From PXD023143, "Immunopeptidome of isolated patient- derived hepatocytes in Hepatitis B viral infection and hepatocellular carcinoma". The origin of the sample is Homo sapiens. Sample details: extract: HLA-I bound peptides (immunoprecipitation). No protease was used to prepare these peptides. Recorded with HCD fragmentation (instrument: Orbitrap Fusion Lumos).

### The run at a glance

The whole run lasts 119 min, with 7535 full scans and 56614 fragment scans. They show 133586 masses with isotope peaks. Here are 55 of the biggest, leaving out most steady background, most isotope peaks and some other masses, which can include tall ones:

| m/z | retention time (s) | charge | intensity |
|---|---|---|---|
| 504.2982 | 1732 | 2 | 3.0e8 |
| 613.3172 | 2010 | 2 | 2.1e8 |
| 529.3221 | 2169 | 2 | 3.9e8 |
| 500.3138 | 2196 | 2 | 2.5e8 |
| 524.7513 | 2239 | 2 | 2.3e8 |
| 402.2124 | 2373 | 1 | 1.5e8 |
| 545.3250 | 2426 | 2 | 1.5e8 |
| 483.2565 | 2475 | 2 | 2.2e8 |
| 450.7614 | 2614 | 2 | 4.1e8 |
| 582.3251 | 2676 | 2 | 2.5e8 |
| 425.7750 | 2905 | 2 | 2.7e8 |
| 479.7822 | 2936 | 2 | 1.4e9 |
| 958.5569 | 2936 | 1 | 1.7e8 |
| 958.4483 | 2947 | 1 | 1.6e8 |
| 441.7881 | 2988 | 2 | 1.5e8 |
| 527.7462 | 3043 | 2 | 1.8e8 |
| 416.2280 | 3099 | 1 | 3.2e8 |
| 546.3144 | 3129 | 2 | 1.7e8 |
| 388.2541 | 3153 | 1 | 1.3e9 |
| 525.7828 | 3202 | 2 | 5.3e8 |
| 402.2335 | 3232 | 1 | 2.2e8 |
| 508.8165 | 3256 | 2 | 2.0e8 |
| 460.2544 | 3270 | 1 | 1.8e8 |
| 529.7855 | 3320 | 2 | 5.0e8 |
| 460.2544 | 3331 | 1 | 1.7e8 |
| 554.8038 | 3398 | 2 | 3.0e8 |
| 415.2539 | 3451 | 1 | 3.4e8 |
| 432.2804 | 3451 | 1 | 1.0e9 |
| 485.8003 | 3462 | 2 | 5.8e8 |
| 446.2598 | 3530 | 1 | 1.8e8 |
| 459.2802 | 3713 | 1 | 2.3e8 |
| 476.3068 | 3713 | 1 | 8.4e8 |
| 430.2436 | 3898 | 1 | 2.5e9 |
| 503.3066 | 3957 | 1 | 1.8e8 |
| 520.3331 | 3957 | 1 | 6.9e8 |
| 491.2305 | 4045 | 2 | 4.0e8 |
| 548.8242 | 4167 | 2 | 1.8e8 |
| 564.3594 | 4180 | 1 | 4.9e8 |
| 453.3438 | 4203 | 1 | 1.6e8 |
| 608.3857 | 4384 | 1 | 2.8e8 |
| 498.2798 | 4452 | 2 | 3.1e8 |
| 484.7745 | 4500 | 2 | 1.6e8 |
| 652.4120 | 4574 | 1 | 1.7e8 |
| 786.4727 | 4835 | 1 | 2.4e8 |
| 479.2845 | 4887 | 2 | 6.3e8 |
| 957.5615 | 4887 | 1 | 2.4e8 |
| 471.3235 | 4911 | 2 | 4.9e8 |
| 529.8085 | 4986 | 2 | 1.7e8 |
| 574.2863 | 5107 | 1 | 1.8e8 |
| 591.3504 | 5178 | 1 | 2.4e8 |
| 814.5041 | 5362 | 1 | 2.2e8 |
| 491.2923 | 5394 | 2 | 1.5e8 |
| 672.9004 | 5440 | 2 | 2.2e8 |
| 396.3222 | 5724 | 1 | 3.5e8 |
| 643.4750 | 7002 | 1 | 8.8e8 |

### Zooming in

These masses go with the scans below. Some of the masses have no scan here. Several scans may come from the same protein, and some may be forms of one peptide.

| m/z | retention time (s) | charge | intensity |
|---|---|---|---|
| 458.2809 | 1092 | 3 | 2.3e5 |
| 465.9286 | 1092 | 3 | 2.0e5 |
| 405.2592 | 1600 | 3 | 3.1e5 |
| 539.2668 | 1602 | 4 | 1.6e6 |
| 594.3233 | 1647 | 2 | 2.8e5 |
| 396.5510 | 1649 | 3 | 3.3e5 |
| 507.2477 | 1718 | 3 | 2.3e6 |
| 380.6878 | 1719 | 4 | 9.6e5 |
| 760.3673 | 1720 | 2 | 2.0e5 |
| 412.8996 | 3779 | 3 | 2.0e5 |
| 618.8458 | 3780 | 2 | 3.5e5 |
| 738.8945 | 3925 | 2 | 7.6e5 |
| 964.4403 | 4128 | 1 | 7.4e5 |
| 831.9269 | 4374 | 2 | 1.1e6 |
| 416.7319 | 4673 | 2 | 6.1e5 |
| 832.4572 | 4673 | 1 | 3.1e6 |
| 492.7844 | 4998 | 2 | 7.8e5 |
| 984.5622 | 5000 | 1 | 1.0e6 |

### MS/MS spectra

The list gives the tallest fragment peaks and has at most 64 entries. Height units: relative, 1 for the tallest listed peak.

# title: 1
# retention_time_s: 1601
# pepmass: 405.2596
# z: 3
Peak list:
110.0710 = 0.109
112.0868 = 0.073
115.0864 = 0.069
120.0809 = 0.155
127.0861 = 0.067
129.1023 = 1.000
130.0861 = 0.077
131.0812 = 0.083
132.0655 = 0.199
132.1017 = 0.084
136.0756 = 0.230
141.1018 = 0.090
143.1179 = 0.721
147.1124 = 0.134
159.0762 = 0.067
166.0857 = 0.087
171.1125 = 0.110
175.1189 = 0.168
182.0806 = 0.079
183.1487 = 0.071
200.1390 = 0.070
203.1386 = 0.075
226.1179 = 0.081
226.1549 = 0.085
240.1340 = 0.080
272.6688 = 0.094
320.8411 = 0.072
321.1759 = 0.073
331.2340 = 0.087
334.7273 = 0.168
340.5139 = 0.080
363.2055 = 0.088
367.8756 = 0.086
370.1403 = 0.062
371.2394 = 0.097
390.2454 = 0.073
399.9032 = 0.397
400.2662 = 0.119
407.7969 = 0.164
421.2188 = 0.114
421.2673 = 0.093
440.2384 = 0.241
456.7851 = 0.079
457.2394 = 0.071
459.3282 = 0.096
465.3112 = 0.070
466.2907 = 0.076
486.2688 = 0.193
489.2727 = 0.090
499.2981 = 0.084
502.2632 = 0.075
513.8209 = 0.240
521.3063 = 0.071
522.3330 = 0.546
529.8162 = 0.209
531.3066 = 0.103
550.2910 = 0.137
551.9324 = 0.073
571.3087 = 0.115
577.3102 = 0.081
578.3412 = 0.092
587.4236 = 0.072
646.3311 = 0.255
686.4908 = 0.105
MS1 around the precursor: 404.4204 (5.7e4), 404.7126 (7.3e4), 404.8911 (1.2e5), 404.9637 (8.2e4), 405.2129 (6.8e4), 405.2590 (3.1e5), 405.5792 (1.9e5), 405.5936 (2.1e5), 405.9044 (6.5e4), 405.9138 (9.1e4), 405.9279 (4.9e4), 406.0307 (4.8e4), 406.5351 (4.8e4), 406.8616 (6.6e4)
Peptide: GLNDKVKKKAL (0.99)
From: Trifunctional enzyme subunit alpha, mitochondrial (HADHA, P40939)
Peak identities:
y1 132.1017
a2 143.1179
b2 171.1125
y2 203.1386
y3 331.2340
y7 2+ 407.7969
int(NDKV) 457.2394
y4 459.3282
y8 2+ 465.3112
y9-NH3 2+ 513.8209
y9 2+ 522.3330
y5 587.4236
y6 686.4908

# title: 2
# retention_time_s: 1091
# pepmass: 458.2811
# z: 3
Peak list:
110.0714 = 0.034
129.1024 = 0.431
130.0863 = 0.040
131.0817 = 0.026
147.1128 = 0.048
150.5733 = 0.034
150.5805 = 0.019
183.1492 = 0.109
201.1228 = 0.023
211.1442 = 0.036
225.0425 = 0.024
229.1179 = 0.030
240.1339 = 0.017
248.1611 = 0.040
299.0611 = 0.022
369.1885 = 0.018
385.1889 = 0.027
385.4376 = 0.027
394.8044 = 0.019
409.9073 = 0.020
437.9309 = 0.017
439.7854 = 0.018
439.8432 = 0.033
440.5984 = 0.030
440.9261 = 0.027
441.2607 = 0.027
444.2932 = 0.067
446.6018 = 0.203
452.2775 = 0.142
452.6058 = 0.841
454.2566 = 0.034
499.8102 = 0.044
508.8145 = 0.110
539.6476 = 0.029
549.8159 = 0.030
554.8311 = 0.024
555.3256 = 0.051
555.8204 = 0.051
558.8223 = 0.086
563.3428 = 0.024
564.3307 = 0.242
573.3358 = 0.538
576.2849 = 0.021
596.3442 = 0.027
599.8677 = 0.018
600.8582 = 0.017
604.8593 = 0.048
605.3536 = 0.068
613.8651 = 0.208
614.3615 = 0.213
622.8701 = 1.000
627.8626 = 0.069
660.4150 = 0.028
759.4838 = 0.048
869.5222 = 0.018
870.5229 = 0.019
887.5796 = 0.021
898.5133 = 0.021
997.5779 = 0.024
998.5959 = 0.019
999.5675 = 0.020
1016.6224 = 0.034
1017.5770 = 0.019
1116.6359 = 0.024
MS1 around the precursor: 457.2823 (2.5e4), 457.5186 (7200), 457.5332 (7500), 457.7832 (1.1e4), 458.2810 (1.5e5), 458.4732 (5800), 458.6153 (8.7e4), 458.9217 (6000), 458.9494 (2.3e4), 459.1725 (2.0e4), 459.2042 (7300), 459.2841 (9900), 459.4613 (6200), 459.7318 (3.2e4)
Peptide: KVEEKVRKQTK (0.99)
From: Trifunctional enzyme subunit alpha, mitochondrial (HADHA, P40939)
Peak identities:
y1-H2O 129.1024
y1-NH3 130.0863
y1 147.1128
int(VE-CO) 201.1228
b2-NH3 211.1442
int(VE) 229.1179
y2 248.1611
y7 2+ 444.2932
precursor-H2O 3+ 452.2775
precursor-NH3 3+ 452.6058
y8-H2O 2+ 499.8102
y8 2+ 508.8145
b9-NH3 2+ 554.8311
b9 2+ 563.3428
y9-H2O 2+ 564.3307
y9 2+ 573.3358
b5-H2O 596.3442
b10-H2O 2+ 604.8593
b10-NH3 2+ 605.3536
b10 2+ 613.8651
b10 2+ M+1 614.3615
y10 2+ 622.8701
y5 660.4150
y6 759.4838
b7 869.5222
b7 M+1 870.5229
y7 887.5796
y8 1016.6224

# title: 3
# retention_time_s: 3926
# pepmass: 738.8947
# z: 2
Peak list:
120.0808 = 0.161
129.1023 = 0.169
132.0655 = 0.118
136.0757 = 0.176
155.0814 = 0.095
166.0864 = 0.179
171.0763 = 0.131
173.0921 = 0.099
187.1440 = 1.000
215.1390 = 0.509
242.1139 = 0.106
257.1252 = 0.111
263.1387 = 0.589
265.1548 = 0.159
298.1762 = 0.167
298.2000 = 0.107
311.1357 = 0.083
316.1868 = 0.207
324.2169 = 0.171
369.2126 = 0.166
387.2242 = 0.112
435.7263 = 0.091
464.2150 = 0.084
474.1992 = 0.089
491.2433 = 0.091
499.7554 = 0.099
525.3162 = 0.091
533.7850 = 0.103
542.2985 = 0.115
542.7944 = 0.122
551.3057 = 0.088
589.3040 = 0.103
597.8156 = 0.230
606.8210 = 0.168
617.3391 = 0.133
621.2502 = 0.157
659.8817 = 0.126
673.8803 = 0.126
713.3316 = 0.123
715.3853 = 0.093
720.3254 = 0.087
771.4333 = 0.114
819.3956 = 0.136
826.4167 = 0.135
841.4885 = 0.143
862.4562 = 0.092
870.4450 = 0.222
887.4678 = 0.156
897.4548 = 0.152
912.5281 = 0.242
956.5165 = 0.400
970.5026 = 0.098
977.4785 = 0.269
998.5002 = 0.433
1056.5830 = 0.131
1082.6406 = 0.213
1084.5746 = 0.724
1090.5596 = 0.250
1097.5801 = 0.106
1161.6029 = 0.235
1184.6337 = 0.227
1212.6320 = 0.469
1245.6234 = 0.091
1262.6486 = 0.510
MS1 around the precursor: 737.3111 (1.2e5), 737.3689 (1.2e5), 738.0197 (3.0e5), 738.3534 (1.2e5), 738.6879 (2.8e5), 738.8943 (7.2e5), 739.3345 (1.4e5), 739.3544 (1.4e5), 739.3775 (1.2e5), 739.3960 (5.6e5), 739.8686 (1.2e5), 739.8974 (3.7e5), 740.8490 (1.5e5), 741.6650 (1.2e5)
Peptide: TLTALDRGQQQVF (0.99)
From: Trifunctional enzyme subunit alpha, mitochondrial (HADHA, P40939)
Peak identities:
Imm-F 120.0808
int(TA-H2O) 155.0814
y1 166.0864
int(TA) 173.0921
a2 187.1440
b2 215.1390
int(QQ) 257.1252
y2 265.1548
b3-H2O 298.1762
b3 316.1868
b4-H2O 369.2126
b4 387.2242
b10-H2O 2+ 533.7850
b10 2+ 542.7944
b11-H2O 2+ 597.8156
b11 2+ 606.8210
b7 771.4333
y7 862.4562
b9 956.5165
y8 977.4785
a10 1056.5830
b10 1084.5746
y9 1090.5596
y10 1161.6029
a11 1184.6337
b11 1212.6320
y11-NH3 1245.6234
y11 1262.6486

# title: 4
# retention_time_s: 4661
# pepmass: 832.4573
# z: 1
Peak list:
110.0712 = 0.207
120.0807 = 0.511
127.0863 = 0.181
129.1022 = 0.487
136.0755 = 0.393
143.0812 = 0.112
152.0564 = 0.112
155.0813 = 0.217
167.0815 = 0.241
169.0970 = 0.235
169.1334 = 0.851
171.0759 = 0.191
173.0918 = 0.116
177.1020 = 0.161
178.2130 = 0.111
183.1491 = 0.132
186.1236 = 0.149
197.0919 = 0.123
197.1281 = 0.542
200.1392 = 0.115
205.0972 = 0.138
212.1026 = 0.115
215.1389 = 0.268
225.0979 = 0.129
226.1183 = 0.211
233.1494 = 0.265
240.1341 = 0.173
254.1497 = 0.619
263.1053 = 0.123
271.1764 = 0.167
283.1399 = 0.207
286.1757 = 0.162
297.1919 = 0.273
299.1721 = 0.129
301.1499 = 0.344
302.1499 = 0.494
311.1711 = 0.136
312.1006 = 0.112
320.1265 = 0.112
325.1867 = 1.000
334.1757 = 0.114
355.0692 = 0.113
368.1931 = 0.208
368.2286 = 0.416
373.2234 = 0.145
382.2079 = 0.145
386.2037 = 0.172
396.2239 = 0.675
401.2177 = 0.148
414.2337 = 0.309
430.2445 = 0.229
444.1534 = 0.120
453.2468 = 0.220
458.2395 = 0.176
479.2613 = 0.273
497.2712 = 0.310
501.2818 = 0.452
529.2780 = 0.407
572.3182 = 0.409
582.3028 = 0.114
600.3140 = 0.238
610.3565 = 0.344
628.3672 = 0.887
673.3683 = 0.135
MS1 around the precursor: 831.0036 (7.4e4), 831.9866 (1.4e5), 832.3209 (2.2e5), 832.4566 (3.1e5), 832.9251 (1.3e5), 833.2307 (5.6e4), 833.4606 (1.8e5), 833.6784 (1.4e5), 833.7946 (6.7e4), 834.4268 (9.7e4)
Peptide: GFPVGAATL (0.99)
From: Trifunctional enzyme subunit alpha, mitochondrial (HADHA, P40939)
Peak identities:
Imm-F 120.0807
a2 177.1020
b2 205.0972
y2-H2O 215.1389
y2 233.1494
int(PVG) 254.1497
y3-H2O 286.1757
int(VGAA) 299.1721
int(GAAT) 301.1499
b3 302.1499
int(PVGA) 325.1867
a4 373.2234
int(PVGAA) 396.2239
b4 401.2177
y5-H2O 414.2337
a5 430.2445
b5 458.2395
int(PVGAAT) 497.2712
a6 501.2818
b6 529.2780
a7 572.3182
b7-H2O 582.3028
b7 600.3140
y7-H2O 610.3565
y7 628.3672

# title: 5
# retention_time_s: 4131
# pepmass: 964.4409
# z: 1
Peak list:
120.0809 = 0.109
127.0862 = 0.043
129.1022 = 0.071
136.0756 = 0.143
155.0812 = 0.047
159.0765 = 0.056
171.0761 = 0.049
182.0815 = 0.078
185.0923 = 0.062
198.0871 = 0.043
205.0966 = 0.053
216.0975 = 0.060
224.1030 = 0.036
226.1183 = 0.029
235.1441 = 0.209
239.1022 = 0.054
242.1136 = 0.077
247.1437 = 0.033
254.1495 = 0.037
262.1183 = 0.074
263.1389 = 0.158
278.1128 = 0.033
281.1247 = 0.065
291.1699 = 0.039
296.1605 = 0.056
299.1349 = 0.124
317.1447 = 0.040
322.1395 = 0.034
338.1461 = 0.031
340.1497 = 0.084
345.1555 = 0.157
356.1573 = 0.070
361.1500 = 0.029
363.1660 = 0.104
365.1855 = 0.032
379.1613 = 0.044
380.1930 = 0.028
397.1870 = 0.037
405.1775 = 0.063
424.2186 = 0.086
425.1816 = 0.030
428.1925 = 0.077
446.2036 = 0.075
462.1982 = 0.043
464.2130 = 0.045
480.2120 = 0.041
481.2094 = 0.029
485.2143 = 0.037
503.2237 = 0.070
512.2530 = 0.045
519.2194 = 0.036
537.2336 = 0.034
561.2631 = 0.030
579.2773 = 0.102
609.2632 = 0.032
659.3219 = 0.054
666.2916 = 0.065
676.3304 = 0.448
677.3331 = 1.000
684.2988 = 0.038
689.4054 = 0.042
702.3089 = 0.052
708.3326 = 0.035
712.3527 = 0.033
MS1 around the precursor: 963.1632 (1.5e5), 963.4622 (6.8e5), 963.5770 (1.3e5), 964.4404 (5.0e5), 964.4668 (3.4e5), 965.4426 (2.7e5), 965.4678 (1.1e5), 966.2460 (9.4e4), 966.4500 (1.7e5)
Peptide: YVFGGTTGY (0.99)
From: Kelch domain-containing protein 10 (KLHDC10, Q6PID8)
Peak identities:
Imm-F 120.0809
Imm-Y 136.0756
y1 182.0815
int(GGT-H2O) 198.0871
int(GGT) 216.0975
a2 235.1441
y2 239.1022
int(FGG) 262.1183
b2 263.1389
int(GGTT) 317.1447
y3-H2O 322.1395
y3 340.1497
int(FGGT) 363.1660
y5-H2O 480.2120
y6-H2O 537.2336
y7-H2O 684.2988
y7 702.3089
b7-H2O 708.3326

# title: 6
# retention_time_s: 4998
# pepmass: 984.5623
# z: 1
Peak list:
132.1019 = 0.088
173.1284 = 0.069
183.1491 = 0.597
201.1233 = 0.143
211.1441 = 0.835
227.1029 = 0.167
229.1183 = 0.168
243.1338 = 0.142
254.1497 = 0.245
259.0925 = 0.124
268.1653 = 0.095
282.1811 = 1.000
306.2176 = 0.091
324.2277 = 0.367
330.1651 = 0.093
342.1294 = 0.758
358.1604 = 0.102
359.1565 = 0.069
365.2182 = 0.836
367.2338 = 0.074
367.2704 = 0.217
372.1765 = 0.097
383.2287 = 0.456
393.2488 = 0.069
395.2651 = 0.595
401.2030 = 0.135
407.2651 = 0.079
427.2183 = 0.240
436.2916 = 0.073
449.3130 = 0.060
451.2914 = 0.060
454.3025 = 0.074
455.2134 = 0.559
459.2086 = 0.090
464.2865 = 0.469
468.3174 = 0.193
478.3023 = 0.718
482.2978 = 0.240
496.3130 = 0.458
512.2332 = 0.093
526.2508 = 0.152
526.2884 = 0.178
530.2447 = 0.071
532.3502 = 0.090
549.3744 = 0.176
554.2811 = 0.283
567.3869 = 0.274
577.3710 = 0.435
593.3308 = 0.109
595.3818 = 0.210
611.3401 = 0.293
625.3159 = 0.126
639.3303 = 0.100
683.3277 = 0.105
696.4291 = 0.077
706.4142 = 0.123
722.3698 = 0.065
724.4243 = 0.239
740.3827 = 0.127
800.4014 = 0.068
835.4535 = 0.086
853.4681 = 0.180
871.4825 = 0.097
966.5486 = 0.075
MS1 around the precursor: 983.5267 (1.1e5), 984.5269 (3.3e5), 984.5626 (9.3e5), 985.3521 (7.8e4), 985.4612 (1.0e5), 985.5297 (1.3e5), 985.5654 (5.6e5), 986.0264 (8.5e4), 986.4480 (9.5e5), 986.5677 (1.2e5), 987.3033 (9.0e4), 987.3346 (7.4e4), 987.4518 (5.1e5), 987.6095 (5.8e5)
Peptide: LPIATVEEL (0.99)
From: Protein THEMIS2 (THEMIS2, Q5TEJ8)
Peak identities:
y1 132.1019
a2 183.1491
b2 211.1441
y2-H2O 243.1338
int(PIA) 282.1811
b3 324.2277
int(TVE) 330.1651
int(VEE) 358.1604
a4 367.2704
y3-H2O 372.1765
int(PIAT) 383.2287
b4 395.2651
int(ATVE) 401.2030
int(TVEE) 459.2086
a5 468.3174
b5-H2O 478.3023
int(PIATV) 482.2978
b5 496.3130
a6 567.3869
b6-H2O 577.3710
b6 595.3818
int(PIATVE) 611.3401
a7 696.4291
b7-H2O 706.4142
b7 724.4243
b8-H2O 835.4535
b8 853.4681
y8 871.4825
precursor-H2O 966.5486

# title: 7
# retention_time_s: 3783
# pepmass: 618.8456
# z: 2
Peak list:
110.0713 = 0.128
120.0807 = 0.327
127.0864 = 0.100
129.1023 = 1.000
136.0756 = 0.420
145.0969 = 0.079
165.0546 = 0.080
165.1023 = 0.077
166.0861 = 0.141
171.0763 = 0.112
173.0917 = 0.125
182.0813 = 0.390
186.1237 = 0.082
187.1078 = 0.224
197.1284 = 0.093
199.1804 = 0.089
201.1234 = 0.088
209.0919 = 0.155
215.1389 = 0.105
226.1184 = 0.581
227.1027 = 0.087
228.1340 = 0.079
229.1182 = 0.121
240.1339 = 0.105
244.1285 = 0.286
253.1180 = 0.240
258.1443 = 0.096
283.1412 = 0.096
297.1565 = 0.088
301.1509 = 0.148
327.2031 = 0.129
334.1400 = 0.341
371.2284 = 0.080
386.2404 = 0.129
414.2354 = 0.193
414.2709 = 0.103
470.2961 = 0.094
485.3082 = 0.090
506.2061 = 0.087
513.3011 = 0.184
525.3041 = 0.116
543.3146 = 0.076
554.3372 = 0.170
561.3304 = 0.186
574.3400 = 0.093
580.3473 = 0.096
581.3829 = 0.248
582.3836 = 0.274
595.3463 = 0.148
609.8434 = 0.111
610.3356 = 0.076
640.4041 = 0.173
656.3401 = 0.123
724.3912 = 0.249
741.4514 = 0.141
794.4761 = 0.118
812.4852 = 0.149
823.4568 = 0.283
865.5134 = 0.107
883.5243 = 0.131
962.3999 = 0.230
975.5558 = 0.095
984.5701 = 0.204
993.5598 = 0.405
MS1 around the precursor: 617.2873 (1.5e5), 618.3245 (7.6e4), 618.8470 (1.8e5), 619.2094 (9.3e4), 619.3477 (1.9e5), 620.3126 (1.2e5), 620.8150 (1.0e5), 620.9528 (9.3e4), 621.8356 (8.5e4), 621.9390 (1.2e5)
Peptide: DKGLVEKLTAY (0.99)
From: Trifunctional enzyme subunit alpha, mitochondrial (HADHA, P40939)
Peak identities:
Imm-Y 136.0756
int(TA-CO) 145.0969
int(TA) 173.0917
y1 182.0813
int(KG) 186.1237
int(LT-H2O) 197.1284
int(VE-CO) 201.1234
int(LT) 215.1389
b2-H2O 226.1184
b2-NH3 227.1027
int(VE) 229.1182
int(EK-H2O) 240.1339
b2 244.1285
y2 253.1180
int(EK) 258.1443
b3-H2O 283.1412
b3 301.1509
int(EKL) 371.2284
a4 386.2404
b4 414.2354
int(KLTA) 414.2709
int(LVEK) 470.2961
a5 485.3082
b5 513.3011
y10 2+ 561.3304
y5 595.3463
precursor-H2O 2+ 609.8434
precursor-NH3 2+ 610.3356
y6 724.3912
y7 823.4568
b8-H2O 865.5134
b8 883.5243
y9-H2O 975.5558
b9 984.5701
y9 993.5598

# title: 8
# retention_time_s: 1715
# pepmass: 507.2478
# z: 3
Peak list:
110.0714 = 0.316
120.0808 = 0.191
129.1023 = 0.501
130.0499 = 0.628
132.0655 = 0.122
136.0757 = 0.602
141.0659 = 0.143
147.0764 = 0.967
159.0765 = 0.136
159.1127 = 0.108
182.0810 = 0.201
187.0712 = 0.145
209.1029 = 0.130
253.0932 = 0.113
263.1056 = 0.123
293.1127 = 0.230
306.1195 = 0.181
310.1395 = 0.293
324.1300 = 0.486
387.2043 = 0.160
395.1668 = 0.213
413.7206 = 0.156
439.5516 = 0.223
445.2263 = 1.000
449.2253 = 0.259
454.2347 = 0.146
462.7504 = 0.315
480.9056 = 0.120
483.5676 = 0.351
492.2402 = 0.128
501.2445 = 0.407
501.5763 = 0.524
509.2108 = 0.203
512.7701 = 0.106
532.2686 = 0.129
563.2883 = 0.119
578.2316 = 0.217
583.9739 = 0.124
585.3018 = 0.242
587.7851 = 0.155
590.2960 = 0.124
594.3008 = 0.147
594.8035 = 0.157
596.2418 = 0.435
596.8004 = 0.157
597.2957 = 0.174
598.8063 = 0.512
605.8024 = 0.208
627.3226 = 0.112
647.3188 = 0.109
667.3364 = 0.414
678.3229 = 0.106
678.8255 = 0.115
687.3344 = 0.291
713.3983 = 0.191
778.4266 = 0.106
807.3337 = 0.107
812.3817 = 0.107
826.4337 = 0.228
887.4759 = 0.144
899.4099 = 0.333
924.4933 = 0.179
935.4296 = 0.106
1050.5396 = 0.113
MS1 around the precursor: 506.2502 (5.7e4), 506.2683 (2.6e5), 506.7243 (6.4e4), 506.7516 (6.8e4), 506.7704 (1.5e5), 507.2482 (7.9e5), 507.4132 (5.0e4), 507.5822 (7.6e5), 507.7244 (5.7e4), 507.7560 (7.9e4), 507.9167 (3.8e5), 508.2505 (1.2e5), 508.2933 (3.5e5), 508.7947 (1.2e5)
Peptide: ADHANSPNKKFYQ (0.99)
From: Trifunctional enzyme subunit alpha, mitochondrial (HADHA, P40939)
Peak identities:
Imm-H 110.0714
Imm-F 120.0808
y1-NH3 130.0499
Imm-Y 136.0757
y1 147.0764
a2 159.0765
b2 187.0712
int(HA) 209.1029
int(DH) 253.0932
y2-NH3 293.1127
b3-H2O 306.1195
y2 310.1395
b3 324.1300
b4 395.1668
y11 3+ 445.2263
y7-NH3 2+ 454.2347
y7 2+ 462.7504
y12 3+ 483.5676
precursor-H2O 3+ 501.2445
precursor-NH3 3+ 501.5763
b5 509.2108
b10 2+ 532.2686
y9 2+ 563.2883
b6-H2O 578.2316
y4 585.3018
y10-NH3 2+ 590.2960
b6 596.2418
b11-H2O 2+ 596.8004
y10 2+ 598.8063
b11 2+ 605.8024
y11 2+ 667.3364
b12-H2O 2+ 678.3229
b12-NH3 2+ 678.8255
b12 2+ 687.3344
y5 713.3983
int(PNKKFY) 778.4266
b8 807.3337
y7 924.4933
b9 935.4296

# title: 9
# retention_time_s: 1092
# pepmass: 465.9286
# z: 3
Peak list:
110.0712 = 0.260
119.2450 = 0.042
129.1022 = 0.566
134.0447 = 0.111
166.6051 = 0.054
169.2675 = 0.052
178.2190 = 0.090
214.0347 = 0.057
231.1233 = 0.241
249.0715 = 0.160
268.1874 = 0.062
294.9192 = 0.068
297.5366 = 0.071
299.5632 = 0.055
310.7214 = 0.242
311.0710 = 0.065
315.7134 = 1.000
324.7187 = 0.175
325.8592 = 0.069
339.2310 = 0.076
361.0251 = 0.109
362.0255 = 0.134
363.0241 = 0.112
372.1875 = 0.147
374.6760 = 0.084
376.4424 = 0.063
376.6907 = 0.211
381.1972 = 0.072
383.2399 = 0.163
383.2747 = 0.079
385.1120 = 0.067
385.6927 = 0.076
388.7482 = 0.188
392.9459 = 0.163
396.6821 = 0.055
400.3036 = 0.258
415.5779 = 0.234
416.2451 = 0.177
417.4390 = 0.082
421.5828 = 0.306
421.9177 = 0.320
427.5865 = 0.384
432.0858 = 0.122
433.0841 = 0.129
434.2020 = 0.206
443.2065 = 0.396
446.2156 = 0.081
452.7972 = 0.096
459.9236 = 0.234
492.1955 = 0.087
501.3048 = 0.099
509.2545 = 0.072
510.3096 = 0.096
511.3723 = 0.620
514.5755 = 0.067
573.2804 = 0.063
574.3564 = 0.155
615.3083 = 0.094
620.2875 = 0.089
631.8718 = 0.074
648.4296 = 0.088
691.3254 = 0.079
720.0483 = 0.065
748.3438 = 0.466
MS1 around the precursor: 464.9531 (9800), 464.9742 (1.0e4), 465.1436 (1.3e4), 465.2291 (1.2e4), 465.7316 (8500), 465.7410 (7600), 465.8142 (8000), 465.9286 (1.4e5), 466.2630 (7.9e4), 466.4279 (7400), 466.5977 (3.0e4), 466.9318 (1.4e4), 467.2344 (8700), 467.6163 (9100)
Peptide: RILKHGAKDKDD (0.99)
From: Myosin regulatory light chain 12A (MYL12A, P19105) (or a close relative)
Peak identities:
Imm-H 110.0712
y1 134.0447
y2 249.0715
b5-H2O 2+ 315.7134
b5 2+ 324.7187
int(GAKD) 372.1875
y7 2+ 374.6760
b3 383.2747
b7 2+ 388.7482
y8-H2O 2+ 434.2020
y8 2+ 443.2065
b8 2+ 452.7972
precursor-H2O 3+ 459.9236
y4 492.1955
b9-H2O 2+ 501.3048
b9 2+ 510.3096
b4 511.3723
b10 2+ 574.3564
y5 620.2875
b11 2+ 631.8718
b5 648.4296
y6 691.3254
y7 748.3438

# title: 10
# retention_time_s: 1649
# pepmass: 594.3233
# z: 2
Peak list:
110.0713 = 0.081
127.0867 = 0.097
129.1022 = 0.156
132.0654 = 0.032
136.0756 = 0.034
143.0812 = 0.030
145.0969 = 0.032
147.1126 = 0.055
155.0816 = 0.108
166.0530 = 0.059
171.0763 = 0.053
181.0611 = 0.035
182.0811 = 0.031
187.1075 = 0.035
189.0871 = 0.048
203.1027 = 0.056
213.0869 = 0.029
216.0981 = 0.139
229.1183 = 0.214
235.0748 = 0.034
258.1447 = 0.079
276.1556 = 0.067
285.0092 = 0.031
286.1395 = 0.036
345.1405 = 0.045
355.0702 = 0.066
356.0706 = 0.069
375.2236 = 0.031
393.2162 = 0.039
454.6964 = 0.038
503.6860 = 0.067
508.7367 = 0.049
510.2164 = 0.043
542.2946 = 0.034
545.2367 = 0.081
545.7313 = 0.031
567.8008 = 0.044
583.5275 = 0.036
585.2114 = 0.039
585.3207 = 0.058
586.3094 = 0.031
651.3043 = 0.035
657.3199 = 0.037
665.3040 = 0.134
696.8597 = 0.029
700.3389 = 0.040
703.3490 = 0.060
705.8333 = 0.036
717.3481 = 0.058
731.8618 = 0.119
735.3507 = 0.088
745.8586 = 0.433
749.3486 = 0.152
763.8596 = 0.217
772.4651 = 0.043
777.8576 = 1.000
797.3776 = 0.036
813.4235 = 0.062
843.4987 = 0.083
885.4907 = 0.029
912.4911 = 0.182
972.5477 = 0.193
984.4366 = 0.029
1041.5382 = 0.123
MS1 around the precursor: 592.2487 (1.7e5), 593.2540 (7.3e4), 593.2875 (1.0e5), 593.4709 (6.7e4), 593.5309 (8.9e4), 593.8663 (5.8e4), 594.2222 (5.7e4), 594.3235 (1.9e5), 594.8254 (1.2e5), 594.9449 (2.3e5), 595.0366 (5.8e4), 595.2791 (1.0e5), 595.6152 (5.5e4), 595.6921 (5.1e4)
Peptide: SQEAQRIVEK (0.99)
From: Trifunctional enzyme subunit alpha, mitochondrial (HADHA, P40939)
Peak identities:
y1-H2O 129.1022
y1 147.1126
b2 216.0981
y2-H2O 258.1447
y2 276.1556
b3 345.1405
y3 375.2236
y9-NH3 2+ 542.2946
precursor-H2O 2+ 585.3207
b6 700.3389
y6 772.4651
b7 813.4235
y7 843.4987
b8 912.4911
y8 972.5477
b9 1041.5382

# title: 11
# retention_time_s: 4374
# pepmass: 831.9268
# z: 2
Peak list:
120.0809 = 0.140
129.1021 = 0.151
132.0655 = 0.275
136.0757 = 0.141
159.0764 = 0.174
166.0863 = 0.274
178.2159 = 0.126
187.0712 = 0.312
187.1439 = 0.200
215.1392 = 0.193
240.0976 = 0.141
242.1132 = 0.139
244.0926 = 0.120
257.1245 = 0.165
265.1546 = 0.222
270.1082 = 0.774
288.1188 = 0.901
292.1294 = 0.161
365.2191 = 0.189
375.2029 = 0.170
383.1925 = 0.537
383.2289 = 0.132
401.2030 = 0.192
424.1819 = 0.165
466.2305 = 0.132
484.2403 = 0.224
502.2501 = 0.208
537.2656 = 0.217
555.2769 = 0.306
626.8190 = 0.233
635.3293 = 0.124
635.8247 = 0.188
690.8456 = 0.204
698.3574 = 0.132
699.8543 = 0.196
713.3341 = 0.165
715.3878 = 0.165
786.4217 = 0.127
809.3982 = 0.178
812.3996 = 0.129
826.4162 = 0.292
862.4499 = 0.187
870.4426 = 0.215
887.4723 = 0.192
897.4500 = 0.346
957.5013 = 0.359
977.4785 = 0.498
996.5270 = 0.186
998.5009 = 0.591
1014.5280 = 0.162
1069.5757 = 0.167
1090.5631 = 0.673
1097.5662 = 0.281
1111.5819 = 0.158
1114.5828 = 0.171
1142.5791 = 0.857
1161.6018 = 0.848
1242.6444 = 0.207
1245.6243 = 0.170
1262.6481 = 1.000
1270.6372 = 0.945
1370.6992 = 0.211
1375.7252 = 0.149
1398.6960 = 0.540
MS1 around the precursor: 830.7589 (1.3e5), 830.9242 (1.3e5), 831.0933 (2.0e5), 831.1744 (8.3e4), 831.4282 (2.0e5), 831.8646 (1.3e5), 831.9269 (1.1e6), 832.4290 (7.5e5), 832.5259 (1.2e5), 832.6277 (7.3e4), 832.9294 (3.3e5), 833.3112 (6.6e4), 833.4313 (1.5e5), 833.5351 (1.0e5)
Compared with scan 3, the neutral mass is about 186.06 Da heavier. The peaks in common include that scan's y1, y2, y7, y8, y9, y10 and y11. Shifted by that mass: scan 3's b2 to 401.2030 (b4 here), b3 to 502.2501 (b5 here), b7 to 957.5013 (b9 here), b9 to 1142.5791 (b11 here), b10 to 1270.6372 (b12 here).
Peptide: DATLTALDRGQQQVF (0.99)
From: Trifunctional enzyme subunit alpha, mitochondrial (HADHA, P40939)
Peak identities:
Imm-F 120.0809
a2 159.0764
y1 166.0863
b2 187.0712
int(TL-CO) 187.1439
int(TL) 215.1392
int(QQ) 257.1245
y2 265.1546
b3-H2O 270.1082
b3 288.1188
y3-H2O 375.2029
b4-H2O 383.1925
b4 401.2030
b5-H2O 484.2403
b5 502.2501
b6-H2O 555.2769
b12-H2O 2+ 626.8190
b12 2+ 635.8247
b13-H2O 2+ 690.8456
b13 2+ 699.8543
y7 862.4499
b9 957.5013
y8 977.4785
b10 1014.5280
y9 1090.5631
a11 1114.5828
b11 1142.5791
y10 1161.6018
a12 1242.6444
y11-NH3 1245.6243
y11 1262.6481
b12 1270.6372
a13 1370.6992
y12 1375.7252
b13 1398.6960

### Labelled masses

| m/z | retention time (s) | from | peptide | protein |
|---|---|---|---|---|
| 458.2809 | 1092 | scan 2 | KVEEKVRKQTK | HADHA |
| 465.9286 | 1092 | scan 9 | RILKHGAKDKDD | MYL12A (or a close relative) |
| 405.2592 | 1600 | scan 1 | GLNDKVKKKAL | HADHA |
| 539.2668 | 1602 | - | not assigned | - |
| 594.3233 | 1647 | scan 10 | SQEAQRIVEK | HADHA |
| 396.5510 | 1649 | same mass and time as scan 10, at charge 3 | SQEAQRIVEK | HADHA |
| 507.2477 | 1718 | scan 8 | ADHANSPNKKFYQ | HADHA |
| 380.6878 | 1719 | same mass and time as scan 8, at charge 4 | ADHANSPNKKFYQ | HADHA |
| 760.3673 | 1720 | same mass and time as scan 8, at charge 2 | ADHANSPNKKFYQ | HADHA |
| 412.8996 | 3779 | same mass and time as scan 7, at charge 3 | DKGLVEKLTAY | HADHA |
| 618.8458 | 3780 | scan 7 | DKGLVEKLTAY | HADHA |
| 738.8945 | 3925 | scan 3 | TLTALDRGQQQVF | HADHA |
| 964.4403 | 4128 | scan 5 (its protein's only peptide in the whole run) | YVFGGTTGY | KLHDC10 (rests on one peptide) |
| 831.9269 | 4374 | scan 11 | DATLTALDRGQQQVF | HADHA |
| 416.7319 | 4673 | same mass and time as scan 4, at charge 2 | GFPVGAATL | HADHA |
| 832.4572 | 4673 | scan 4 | GFPVGAATL | HADHA |
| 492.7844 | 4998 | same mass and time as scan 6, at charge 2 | LPIATVEEL | THEMIS2 |
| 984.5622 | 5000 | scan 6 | LPIATVEEL | THEMIS2 |

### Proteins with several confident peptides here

- Scans 1, 2, 3, 4, 7, 8, 10 and 11: 8 peptides of Trifunctional enzyme subunit alpha, mitochondrial (HADHA, P40939). These scans cover residues 120-129, 261-271, 285-295, 391-405, 407-417, 579-587 and 751-763 of its 763 residues.